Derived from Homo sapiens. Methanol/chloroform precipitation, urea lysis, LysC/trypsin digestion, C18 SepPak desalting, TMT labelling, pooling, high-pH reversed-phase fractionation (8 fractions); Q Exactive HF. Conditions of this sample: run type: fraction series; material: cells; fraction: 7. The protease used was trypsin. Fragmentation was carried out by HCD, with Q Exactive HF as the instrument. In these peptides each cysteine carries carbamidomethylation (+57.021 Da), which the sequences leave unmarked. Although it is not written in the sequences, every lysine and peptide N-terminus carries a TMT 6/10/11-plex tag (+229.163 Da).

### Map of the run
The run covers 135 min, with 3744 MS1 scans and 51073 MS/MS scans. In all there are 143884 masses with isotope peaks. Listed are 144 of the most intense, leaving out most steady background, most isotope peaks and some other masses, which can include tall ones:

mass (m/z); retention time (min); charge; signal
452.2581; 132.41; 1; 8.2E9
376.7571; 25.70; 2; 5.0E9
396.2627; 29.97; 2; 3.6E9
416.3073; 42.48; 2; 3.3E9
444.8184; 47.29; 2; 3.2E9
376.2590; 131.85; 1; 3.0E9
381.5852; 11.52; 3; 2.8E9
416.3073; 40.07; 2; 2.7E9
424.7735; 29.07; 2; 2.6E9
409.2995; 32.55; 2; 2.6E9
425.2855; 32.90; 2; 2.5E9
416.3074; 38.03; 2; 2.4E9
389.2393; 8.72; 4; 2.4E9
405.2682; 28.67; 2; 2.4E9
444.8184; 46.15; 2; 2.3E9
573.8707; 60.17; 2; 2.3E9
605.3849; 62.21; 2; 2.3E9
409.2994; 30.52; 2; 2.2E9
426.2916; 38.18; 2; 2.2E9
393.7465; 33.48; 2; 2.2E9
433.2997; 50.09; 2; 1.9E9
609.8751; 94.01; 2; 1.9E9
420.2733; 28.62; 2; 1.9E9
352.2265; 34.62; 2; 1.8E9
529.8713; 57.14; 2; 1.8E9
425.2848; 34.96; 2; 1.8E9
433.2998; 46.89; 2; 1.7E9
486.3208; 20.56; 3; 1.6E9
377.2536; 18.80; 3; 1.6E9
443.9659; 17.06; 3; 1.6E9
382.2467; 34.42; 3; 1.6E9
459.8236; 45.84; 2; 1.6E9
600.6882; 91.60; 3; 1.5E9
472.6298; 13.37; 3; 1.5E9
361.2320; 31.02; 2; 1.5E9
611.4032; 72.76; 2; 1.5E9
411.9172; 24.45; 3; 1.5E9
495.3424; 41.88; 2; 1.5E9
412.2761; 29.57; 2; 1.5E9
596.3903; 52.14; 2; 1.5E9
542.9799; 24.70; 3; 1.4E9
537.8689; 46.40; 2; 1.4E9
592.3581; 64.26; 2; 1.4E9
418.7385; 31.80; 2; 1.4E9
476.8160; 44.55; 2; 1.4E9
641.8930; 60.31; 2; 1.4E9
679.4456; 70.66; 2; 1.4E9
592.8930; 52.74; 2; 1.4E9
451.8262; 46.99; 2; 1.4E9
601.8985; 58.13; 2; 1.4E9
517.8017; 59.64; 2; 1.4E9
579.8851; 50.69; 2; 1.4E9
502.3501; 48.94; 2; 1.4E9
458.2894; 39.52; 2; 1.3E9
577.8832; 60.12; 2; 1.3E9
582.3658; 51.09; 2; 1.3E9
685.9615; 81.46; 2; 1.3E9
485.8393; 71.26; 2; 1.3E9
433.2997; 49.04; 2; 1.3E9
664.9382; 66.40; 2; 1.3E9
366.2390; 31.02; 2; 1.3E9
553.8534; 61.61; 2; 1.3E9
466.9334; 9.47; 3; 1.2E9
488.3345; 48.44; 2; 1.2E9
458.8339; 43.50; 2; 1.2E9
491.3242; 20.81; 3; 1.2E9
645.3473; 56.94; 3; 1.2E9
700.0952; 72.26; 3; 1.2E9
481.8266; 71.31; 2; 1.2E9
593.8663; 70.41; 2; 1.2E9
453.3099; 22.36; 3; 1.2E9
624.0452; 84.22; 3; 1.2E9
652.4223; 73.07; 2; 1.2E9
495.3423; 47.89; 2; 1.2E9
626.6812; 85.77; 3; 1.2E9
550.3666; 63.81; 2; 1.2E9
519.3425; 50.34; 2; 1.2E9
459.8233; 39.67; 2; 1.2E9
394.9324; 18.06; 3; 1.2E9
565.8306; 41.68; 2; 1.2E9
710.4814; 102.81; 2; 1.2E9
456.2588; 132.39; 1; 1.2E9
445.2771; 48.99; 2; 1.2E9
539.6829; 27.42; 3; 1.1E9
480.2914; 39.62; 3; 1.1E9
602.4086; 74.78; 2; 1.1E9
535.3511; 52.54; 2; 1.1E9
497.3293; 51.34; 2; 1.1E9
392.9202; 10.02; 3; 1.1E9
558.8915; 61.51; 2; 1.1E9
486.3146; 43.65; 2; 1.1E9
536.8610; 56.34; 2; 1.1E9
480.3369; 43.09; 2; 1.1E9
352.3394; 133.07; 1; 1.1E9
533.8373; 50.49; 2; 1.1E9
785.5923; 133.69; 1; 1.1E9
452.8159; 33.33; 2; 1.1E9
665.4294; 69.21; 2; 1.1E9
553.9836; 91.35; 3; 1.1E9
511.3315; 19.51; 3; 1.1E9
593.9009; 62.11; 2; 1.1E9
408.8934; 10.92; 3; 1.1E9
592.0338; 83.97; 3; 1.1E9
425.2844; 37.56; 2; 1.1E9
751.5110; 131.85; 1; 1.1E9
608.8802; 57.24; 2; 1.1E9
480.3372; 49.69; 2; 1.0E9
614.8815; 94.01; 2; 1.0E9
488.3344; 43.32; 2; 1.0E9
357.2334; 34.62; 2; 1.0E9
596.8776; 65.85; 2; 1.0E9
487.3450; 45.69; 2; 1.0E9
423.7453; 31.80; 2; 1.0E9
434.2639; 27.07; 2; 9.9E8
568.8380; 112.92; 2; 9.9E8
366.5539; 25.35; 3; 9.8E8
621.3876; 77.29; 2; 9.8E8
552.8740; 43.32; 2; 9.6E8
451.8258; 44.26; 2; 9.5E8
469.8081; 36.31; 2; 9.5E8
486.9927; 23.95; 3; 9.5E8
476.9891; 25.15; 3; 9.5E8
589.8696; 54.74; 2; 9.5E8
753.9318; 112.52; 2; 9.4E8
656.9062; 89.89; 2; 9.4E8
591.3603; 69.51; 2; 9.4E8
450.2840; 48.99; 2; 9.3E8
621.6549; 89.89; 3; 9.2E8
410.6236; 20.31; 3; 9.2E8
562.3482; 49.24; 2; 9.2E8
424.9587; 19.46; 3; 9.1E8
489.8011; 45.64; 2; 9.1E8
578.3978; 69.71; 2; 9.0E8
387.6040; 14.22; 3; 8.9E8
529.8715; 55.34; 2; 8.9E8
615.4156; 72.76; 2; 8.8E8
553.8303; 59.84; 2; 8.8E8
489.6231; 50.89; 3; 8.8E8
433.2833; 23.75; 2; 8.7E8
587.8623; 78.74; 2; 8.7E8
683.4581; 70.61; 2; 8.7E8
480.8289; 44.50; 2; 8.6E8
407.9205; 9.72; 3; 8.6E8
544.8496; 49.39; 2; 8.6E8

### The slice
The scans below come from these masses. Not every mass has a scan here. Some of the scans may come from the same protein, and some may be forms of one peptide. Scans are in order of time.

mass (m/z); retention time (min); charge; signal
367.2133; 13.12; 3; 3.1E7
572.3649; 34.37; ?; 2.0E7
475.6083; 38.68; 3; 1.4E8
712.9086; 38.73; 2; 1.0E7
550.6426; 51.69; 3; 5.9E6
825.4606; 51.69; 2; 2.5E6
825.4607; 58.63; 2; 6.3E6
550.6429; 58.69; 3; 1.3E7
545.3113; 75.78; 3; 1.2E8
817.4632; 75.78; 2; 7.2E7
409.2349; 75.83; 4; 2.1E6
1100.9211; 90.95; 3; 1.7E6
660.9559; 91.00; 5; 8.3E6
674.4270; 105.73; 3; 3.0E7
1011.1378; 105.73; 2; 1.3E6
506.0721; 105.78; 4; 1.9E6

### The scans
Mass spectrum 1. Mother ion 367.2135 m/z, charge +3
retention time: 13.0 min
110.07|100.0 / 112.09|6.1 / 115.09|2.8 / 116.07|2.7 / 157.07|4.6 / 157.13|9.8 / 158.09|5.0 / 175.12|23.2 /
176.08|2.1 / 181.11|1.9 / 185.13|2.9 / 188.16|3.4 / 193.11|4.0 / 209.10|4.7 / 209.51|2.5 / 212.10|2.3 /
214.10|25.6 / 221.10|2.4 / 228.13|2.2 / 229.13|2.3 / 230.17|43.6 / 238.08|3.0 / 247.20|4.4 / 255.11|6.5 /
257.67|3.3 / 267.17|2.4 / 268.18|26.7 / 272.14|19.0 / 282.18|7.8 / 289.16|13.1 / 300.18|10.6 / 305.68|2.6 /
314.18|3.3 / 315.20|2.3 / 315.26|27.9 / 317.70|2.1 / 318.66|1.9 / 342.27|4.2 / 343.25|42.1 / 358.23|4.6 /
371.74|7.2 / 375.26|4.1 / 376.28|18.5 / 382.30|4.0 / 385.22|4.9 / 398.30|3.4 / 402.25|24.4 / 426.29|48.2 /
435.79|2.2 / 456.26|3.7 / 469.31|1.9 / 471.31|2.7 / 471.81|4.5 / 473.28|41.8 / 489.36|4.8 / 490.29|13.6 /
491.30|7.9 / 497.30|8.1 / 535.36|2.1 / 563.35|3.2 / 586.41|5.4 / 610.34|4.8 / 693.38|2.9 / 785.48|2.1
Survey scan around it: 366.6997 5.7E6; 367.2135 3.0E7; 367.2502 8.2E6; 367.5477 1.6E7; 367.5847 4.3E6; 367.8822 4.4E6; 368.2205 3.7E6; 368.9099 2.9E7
Proposed peptides:
#1 IM[+15.9949]HAINR | 0.99
Fragment ions:
110.07,H immonium
426.29,b2-CH4SO
230.17,intact tag
343.25,b1
473.28,y4
315.26,a1
402.25,y3
175.12,y1
272.14,y2-NH3
490.29,b2
289.16,y2
157.13,internal-AI-CO
112.09,R-NH3 immonium
158.09,y1-NH3
385.22,y3-NH3
610.34,y5
209.10,internal-HA
456.26,y4-NH3
314.18,b3 2+
563.35,b3-CH4SO
185.13,internal-AI
693.38,y6-CH4SO
305.68,y5 2+
228.13,internal-IN
181.11,internal-HA-CO

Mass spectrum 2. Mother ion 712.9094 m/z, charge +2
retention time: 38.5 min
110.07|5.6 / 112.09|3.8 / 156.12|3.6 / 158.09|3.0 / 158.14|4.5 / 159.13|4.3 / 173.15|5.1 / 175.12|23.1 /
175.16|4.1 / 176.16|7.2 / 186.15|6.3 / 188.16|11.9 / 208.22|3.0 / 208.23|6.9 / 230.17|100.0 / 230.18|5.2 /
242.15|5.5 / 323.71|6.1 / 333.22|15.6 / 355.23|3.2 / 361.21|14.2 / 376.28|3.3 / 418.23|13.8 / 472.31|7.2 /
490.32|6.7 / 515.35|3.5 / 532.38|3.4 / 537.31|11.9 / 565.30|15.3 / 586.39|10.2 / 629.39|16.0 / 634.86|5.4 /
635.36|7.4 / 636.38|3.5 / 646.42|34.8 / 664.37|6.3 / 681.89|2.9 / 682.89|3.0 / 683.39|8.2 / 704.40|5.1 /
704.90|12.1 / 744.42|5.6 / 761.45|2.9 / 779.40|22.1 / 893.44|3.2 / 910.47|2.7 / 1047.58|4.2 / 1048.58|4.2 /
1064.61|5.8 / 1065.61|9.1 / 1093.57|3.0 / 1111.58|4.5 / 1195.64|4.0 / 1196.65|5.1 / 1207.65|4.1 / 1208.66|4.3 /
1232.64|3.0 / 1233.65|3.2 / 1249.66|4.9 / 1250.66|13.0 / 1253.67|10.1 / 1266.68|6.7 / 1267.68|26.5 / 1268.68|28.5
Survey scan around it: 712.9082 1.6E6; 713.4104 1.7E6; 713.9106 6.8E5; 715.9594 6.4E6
Proposed peptides:
#1 MGFVDNKR | 0.99
Fragment ions:
230.17,intact tag
646.42,y3
175.12,y1
779.40,b5
629.39,y3-NH3
333.22,a1
565.30,b3
361.21,b1
418.23,b2
537.31,a3
664.37,b4
1064.61,y7
744.42,y4-NH3
704.40,prec-NH3 2+
1048.58,y7-NH3 isotope
1047.58,y7-NH3
112.09,R-NH3 immonium
636.38,a4
515.35,y2-NH3
532.38,y2
893.44,b6
158.09,y1-NH3
761.45,y4

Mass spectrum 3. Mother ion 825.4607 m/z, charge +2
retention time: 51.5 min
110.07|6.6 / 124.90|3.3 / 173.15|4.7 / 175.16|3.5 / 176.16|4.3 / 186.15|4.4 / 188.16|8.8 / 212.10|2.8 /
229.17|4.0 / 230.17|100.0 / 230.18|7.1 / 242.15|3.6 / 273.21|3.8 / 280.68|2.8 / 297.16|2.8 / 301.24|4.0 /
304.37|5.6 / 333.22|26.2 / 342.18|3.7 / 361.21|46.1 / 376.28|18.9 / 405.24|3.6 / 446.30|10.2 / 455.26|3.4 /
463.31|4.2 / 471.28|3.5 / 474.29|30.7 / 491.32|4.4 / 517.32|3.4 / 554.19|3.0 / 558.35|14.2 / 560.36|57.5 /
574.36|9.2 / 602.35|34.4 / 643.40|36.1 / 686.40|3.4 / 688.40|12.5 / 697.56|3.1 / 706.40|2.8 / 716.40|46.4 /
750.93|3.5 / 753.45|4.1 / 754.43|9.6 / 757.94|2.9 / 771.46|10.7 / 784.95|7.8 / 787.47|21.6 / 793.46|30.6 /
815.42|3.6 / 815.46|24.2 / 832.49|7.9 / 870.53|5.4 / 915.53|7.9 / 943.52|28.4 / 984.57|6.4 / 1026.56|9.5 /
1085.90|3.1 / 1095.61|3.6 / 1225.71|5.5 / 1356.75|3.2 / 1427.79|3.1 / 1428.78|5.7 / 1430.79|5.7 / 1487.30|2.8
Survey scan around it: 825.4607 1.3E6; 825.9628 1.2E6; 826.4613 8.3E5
Proposed peptides:
#1 MLQNVQM[+15.9949]PSK | 0.99
Fragment ions:
230.17,intact tag
560.36,y3
716.40,b4
361.21,b1
643.40,y4-CH4SO
602.35,b3
474.29,b2
793.46,prec-CH4SO 2+
943.52,b6
333.22,a1
815.46,b5
787.47,a5
376.28,y1
688.40,a4
771.46,y5-CH4SO
446.30,a2
1026.56,b7-CH4SO
574.36,a3
915.53,a6
984.57,y7-CH4SO
1225.71,y9-CH4SO
870.53,y6-CH4SO
463.31,y2
342.18,internal-QNV
242.15,internal-LQ
455.26,internal-LQNV

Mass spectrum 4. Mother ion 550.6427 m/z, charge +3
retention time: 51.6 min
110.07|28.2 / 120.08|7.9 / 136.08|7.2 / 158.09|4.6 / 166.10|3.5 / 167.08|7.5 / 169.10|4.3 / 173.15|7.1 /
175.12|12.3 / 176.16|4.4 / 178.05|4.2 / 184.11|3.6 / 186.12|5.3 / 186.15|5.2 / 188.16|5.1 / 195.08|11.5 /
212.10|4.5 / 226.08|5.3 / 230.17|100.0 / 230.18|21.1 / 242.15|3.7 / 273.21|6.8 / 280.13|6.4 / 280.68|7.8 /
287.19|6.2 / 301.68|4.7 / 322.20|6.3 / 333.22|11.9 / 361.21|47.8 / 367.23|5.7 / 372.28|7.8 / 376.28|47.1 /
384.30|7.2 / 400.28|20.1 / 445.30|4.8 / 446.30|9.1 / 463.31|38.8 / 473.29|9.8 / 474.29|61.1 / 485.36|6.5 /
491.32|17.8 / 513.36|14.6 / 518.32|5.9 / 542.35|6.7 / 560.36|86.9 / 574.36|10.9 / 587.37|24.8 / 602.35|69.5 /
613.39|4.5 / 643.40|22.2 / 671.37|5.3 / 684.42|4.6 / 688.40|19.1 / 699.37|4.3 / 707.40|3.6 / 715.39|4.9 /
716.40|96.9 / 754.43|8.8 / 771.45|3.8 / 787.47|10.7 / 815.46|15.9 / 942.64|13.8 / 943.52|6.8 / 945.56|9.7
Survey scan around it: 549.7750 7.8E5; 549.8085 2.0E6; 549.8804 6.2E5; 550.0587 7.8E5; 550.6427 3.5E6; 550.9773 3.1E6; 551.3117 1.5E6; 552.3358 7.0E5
Same neutral mass as scan 3, in a different charge state and at about the same time. Recurring here: that scan's b2, b3, b4, b5, b6, y1, y2 and y3.
Proposed peptides:
#1 MLQNVQM[+15.9949]PSK | 0.99
Fragment ions:
230.17,intact tag
716.40,b4
560.36,y3
602.35,b3
474.29,b2
361.21,b1
376.28,y1
463.31,y2
643.40,y4-CH4SO
688.40,a4
815.46,b5
333.22,a1
574.36,a3
787.47,a5
446.30,a2
280.68,y3 2+
943.52,b6
542.35,y3-H2O
445.30,y2-H2O
699.37,b4-NH3
771.45,y5-CH4SO
242.15,internal-LQ
707.40,y4

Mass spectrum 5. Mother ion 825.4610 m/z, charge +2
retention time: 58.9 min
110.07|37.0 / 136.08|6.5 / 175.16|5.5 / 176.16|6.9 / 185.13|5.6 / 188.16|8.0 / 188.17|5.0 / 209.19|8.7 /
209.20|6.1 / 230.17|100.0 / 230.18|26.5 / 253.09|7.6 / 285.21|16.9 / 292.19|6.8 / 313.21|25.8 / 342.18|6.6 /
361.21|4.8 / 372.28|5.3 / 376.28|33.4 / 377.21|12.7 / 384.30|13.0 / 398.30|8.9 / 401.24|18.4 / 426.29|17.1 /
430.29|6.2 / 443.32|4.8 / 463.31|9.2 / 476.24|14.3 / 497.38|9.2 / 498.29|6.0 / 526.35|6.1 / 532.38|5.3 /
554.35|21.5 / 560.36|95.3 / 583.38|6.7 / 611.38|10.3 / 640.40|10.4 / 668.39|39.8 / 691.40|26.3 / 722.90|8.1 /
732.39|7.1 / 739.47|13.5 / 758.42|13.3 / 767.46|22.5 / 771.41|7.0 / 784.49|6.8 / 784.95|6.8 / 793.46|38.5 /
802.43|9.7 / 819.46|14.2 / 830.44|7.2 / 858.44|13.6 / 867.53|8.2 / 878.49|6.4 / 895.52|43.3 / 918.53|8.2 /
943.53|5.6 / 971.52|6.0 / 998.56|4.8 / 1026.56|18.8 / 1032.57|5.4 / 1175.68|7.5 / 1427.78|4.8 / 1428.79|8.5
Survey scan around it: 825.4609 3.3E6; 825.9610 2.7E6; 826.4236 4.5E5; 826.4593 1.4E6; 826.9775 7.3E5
The same precursor as scan 3, but 7 min later. A modification may sit on another residue here, which would move the fragments between the two sites. The peaks in common include that scan's y1, y2 and y3.
Proposed peptides:
#1 M[+15.9949]LQNVQMPSK | 0.99
Fragment ions:
230.17,intact tag
560.36,y3
895.52,b6-CH4SO
668.39,b4-CH4SO
793.46,prec-CH4SO 2+
376.28,y1
691.40,y4
767.46,b5-CH4SO
554.35,b3-CH4SO
1026.56,b7-CH4SO
426.29,b2-CH4SO
819.46,y5
377.21,b1
802.43,y5-NH3
463.31,y2
918.53,y6
732.39,b4
342.18,internal-QNV
1032.57,y7

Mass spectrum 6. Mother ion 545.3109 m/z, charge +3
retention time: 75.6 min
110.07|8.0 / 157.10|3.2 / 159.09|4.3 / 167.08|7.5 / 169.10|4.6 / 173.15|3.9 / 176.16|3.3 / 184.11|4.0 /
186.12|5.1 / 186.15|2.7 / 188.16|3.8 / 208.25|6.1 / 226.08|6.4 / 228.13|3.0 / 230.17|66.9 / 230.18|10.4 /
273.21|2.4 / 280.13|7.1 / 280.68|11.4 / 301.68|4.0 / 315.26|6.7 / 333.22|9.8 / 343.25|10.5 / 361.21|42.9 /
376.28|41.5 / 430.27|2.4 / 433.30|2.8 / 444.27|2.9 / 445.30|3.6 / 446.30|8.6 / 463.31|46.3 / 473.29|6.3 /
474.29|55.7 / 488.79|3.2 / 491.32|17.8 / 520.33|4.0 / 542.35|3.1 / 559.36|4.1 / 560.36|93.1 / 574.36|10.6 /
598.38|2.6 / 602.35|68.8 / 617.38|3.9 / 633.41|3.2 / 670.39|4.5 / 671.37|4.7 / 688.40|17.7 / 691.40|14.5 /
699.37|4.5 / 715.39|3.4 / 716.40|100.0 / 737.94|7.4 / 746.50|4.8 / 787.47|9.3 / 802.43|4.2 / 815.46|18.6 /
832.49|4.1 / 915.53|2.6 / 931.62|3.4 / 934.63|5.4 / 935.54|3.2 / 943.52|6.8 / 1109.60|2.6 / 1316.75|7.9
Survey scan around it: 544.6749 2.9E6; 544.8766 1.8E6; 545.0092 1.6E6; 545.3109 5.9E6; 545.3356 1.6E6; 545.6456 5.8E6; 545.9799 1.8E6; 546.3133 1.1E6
Compared with scan 4, this peptide measures about 16.00 Da lighter. The peaks in common include scan 4's b3, b4, b5, b6, y1, y2, y3 and y3 2+. Shifted by that mass: that scan's y4 to 691.40.
Proposed peptides:
#1 MLQNVQMPSK | 0.99
Fragment ions:
716.40,b4
560.36,y3
602.35,b3
230.17,intact tag
474.29,b2
463.31,y2
361.21,b1
376.28,y1
815.46,b5
688.40,a4
691.40,y4
280.68,y3 2+
574.36,a3
333.22,a1
787.47,a5
446.30,a2
943.52,b6
699.37,b4-NH3
802.43,y5-NH3
445.30,y2-H2O
542.35,y3-H2O
228.13,internal-VQ
915.53,a6

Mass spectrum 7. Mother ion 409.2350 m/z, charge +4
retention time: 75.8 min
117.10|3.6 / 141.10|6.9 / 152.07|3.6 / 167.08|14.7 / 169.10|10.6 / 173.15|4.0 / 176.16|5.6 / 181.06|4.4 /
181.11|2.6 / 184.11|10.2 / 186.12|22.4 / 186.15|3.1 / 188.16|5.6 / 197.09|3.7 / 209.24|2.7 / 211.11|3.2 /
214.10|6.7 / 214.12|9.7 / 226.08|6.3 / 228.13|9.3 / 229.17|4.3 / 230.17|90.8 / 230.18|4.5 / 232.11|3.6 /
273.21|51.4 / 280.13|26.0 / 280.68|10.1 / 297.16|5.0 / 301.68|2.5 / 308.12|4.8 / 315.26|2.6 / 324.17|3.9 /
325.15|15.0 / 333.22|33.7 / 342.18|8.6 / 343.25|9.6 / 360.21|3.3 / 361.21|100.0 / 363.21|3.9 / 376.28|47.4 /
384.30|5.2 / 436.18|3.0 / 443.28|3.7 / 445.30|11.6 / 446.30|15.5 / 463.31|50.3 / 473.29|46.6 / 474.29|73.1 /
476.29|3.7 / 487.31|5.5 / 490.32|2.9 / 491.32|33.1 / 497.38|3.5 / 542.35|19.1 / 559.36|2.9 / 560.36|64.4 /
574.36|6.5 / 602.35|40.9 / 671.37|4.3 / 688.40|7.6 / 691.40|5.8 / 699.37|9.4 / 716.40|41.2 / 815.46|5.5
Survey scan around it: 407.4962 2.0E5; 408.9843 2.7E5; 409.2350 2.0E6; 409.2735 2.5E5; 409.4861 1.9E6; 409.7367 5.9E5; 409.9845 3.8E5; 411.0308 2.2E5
Same neutral mass as scan 6, in a different charge state and at about the same time. The peaks in common include scan 6's b3, b4, b5, y1, y2, y3, y3 2+ and y4.
Proposed peptides:
#1 MLQNVQMPSK | 0.99
Fragment ions:
361.21,b1
230.17,intact tag
474.29,b2
560.36,y3
463.31,y2
376.28,y1
716.40,b4
602.35,b3
333.22,a1
186.12,internal-NV-CO
542.35,y3-H2O
446.30,a2
445.30,y2-H2O
280.68,y3 2+
214.12,internal-NV
699.37,b4-NH3
228.13,internal-VQ
342.18,internal-QNV
688.40,a4
574.36,a3
691.40,y4
815.46,b5

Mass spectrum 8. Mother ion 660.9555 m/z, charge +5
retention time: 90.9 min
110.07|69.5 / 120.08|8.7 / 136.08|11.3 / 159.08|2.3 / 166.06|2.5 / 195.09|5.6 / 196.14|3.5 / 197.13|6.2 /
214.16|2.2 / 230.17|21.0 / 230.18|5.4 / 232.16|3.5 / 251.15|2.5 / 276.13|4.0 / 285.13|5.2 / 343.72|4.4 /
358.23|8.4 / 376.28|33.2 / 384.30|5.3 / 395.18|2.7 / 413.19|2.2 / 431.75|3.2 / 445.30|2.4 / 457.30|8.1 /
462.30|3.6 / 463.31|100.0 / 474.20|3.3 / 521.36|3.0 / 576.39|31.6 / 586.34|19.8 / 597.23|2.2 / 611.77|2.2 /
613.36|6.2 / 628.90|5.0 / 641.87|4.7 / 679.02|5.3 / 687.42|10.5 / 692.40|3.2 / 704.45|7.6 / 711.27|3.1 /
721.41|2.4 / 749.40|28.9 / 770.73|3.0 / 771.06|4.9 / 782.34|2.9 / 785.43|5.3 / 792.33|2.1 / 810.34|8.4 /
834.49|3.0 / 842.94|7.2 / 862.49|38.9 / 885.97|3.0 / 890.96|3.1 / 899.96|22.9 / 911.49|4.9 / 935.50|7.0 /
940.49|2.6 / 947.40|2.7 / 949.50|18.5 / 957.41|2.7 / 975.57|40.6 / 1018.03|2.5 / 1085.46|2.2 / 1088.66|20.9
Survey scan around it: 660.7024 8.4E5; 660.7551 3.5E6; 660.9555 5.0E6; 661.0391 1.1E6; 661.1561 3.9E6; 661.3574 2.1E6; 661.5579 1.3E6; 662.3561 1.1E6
Proposed peptides:
#1 QVEYLLIHGTADDNVHFQQSAQISK picked at isotope +1 | 0.99
Fragment ions:
463.31,y2
110.07,H immonium
975.57,b6
862.49,b5
376.28,y1
576.39,y3
749.40,b4
899.96,b14 2+
230.17,intact tag
1088.66,b7
586.34,b3
949.50,b15 2+
136.08,Y immonium
687.42,y4-NH3
120.08,F immonium
358.23,b1
457.30,b2
704.45,y4
842.94,b13 2+
613.36,b8 2+
195.09,internal-HG
679.02,b16 3+
785.43,b12 2+
285.13,internal-HF
771.06,b18 3+ isotope
641.87,b9 2+
343.72,y4-H2O 2+
276.13,internal-FQ
232.16,y2 2+
692.40,b10 2+
890.96,b14-H2O 2+
834.49,a5
770.73,b18 3+
940.49,b15-H2O 2+
1018.03,b16 2+
251.15,internal-IH
721.41,a4
445.30,y2-H2O
159.08,internal-GT
413.19,internal-HFQ

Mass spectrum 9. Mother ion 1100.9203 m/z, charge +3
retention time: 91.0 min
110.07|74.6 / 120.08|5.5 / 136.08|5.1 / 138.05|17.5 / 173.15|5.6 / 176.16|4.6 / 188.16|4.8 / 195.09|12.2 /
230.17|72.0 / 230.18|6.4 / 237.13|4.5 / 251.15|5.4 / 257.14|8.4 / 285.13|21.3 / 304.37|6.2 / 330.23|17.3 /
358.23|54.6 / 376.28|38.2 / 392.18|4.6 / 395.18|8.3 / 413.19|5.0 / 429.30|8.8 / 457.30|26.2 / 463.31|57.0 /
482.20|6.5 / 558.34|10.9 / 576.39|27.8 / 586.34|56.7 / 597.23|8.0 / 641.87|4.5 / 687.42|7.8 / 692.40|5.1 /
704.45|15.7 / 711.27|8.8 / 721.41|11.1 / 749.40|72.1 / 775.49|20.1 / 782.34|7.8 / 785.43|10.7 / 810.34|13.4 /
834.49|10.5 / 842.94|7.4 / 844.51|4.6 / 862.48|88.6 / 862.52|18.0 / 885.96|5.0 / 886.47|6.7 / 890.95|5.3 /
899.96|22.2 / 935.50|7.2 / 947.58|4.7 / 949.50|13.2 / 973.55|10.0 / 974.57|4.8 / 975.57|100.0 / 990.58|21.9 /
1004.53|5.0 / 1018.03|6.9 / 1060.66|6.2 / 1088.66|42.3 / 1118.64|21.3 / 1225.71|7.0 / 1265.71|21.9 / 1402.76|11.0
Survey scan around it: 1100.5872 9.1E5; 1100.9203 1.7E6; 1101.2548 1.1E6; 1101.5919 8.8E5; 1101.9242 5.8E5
Proposed peptides:
#1 QVEYLLIHGTADDNVHFQQSAQISK picked at isotope +1 | 0.99
Fragment ions:
975.57,b6
862.48,b5
110.07,H immonium
749.40,b4
230.17,intact tag
463.31,y2
586.34,b3
358.23,b1
1088.66,b7
376.28,y1
576.39,y3
457.30,b2
899.96,b14 2+
990.58,y7
1265.71,y9
285.13,internal-HF
1118.64,y8
775.49,y5
862.52,y6
330.23,a1
704.45,y4
949.50,b15 2+
195.09,internal-HG
721.41,a4
1402.76,y10
558.34,a3
785.43,b12 2+
834.49,a5
973.55,y7-NH3
429.30,a2
257.14,internal-HF-CO
687.42,y4-NH3
842.94,b13 2+
1225.71,b8
1018.03,b16 2+
1060.66,a7
120.08,F immonium
251.15,internal-IH
890.95,b14-H2O 2+
136.08,Y immonium
692.40,b10 2+
413.19,internal-HFQ
947.58,a6
844.51,y6-H2O
392.18,internal-VEY
641.87,b9 2+
237.13,internal-VH

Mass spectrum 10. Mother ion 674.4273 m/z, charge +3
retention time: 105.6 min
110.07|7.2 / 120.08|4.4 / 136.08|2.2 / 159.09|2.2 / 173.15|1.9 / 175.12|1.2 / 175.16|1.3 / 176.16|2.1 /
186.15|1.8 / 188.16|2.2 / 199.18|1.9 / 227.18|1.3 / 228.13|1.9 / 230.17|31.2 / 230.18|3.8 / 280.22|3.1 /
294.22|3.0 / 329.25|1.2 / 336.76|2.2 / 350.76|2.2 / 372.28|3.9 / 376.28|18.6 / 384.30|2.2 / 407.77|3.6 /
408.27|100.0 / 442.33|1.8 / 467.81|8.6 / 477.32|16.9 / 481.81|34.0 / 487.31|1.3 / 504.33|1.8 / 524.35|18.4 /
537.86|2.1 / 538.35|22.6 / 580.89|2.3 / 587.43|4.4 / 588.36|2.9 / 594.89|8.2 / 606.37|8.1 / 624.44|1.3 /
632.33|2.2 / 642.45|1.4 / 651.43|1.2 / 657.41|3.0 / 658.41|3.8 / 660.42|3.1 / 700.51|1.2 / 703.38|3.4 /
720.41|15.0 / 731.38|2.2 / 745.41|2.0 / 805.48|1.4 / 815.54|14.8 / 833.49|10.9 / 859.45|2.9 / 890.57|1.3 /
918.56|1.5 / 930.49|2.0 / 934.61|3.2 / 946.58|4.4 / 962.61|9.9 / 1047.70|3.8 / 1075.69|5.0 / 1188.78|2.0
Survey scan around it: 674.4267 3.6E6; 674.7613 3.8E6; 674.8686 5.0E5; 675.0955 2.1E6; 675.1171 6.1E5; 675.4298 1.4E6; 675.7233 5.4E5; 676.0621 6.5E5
Proposed peptides:
#1 KLDFIILNETK | 0.99
Fragment ions:
408.27,b3 2+
481.81,b4 2+
230.17,intact tag
538.35,b5 2+
376.28,y1
477.32,y2
720.41,y4
815.54,b3
833.49,y5
962.61,b4
594.89,b6 2+
606.37,y3
1075.69,b5
587.43,b1
120.08,F immonium
946.58,y6
1047.70,a5
703.38,y4-NH3
934.61,a4
294.22,b1 2+
588.36,y3-H2O
350.76,b2 2+
1188.78,b6
199.18,internal-II-CO
228.13,internal-LN
227.18,internal-II
700.51,b2
651.43,b7 2+

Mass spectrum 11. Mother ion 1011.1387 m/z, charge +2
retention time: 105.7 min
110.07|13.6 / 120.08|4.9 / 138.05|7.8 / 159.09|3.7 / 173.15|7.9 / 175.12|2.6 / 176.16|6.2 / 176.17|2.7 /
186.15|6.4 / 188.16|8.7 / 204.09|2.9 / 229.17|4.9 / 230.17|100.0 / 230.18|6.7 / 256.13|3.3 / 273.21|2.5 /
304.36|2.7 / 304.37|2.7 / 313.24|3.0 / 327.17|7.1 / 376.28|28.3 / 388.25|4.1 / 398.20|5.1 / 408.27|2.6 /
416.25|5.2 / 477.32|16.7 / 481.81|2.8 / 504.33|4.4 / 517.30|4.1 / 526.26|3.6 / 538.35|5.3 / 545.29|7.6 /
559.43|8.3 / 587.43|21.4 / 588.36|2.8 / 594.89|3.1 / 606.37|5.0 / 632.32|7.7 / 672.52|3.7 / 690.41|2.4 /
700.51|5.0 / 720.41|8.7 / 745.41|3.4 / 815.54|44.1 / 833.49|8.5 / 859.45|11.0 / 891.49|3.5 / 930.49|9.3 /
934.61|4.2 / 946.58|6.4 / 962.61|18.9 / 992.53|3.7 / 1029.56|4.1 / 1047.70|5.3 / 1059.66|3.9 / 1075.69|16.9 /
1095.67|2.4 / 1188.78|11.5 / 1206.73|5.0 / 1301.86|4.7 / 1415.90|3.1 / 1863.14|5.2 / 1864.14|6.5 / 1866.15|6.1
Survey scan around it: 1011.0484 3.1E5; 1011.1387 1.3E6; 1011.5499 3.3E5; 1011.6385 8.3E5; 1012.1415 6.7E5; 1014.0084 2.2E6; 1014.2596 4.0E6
The same neutral mass as scan 10, at another charge and at about the same time. The peaks in common include scan 10's b6, b6 2+, y1, y2, y3, y4, y5 and y6.
Proposed peptides:
#1 KLDFIILNETK | 0.99
Fragment ions:
230.17,intact tag
815.54,b3
376.28,y1
587.43,b1
962.61,b4
1075.69,b5
477.32,y2
1188.78,b6
720.41,y4
833.49,y5
559.43,a1
946.58,y6
538.35,b5 2+
1047.70,a5
700.51,b2
606.37,y3
1206.73,y8
120.08,F immonium
1301.86,b7
934.61,a4
1059.66,y7
672.52,a2
1415.90,b8
594.89,b6 2+
588.36,y3-H2O

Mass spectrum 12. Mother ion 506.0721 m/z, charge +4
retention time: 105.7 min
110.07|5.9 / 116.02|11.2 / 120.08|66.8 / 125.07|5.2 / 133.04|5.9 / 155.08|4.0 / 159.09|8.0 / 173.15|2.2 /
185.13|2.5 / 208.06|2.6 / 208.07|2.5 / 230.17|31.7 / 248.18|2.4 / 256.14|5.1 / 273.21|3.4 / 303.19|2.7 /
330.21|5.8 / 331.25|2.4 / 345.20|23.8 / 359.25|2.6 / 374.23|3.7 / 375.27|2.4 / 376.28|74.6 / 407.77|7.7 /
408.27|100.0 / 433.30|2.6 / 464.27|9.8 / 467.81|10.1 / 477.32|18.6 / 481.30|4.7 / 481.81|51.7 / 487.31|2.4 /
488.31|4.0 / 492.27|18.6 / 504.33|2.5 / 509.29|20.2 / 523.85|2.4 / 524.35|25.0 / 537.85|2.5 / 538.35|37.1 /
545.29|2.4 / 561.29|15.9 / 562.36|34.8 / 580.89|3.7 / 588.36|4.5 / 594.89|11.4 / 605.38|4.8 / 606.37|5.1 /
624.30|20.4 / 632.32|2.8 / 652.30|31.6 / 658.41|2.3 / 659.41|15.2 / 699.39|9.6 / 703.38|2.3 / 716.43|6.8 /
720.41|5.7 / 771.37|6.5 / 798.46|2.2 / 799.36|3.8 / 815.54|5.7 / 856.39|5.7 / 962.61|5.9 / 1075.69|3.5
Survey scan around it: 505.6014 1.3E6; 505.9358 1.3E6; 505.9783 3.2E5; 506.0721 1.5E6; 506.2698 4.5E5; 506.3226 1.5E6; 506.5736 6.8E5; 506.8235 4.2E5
Same neutral mass as scan 10, in a different charge state and at about the same time. The peaks in common include that scan's b4 2+, b5, b5 2+, b6 2+, y1, y2, y3 and y4.
Proposed peptides:
#1 KLDFIILNETK | 0.99
Fragment ions:
408.27,b3 2+
376.28,y1
120.08,F immonium
481.81,b4 2+
538.35,b5 2+
230.17,intact tag
477.32,y2
594.89,b6 2+
962.61,b4
815.54,b3
720.41,y4
606.37,y3
588.36,y3-H2O
1075.69,b5
359.25,y1-NH3
703.38,y4-NH3
Likely interfering peptide: DFCFGPWK [z=3] - b2 492.27, y2 562.36, b3 652.30, y3 659.41, y4 716.43, b4 799.36, b5 856.39

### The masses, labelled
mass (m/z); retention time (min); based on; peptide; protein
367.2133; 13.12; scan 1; IM[+15.9949]HAINR; DPP4
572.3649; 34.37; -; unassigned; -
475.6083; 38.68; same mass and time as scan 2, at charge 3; MGFVDNKR; DPP4
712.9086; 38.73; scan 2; MGFVDNKR; DPP4
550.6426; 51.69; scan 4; MLQNVQM[+15.9949]PSK; DPP4
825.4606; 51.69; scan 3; MLQNVQM[+15.9949]PSK; DPP4
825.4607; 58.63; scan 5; M[+15.9949]LQNVQMPSK; DPP4
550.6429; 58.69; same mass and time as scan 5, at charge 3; M[+15.9949]LQNVQMPSK; DPP4
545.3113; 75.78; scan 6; MLQNVQMPSK; DPP4
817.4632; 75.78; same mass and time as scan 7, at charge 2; MLQNVQMPSK; DPP4
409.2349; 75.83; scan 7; MLQNVQMPSK; DPP4
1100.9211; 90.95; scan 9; QVEYLLIHGTADDNVHFQQSAQISK picked at isotope +1; DPP4
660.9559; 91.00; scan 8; QVEYLLIHGTADDNVHFQQSAQISK picked at isotope +1; DPP4
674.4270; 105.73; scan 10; KLDFIILNETK; DPP4
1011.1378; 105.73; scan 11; KLDFIILNETK; DPP4
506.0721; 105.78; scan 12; KLDFIILNETK; DPP4

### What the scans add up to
- Scans 1, 2, 3, 4, 5, 6, 7, 8, 9, 10, 11 and 12: 5 peptides of Dipeptidyl peptidase 4 (DPP4, P27487). These scans cover residues 503-523, 590-596, 616-623 and 697-721 of its 766 residues.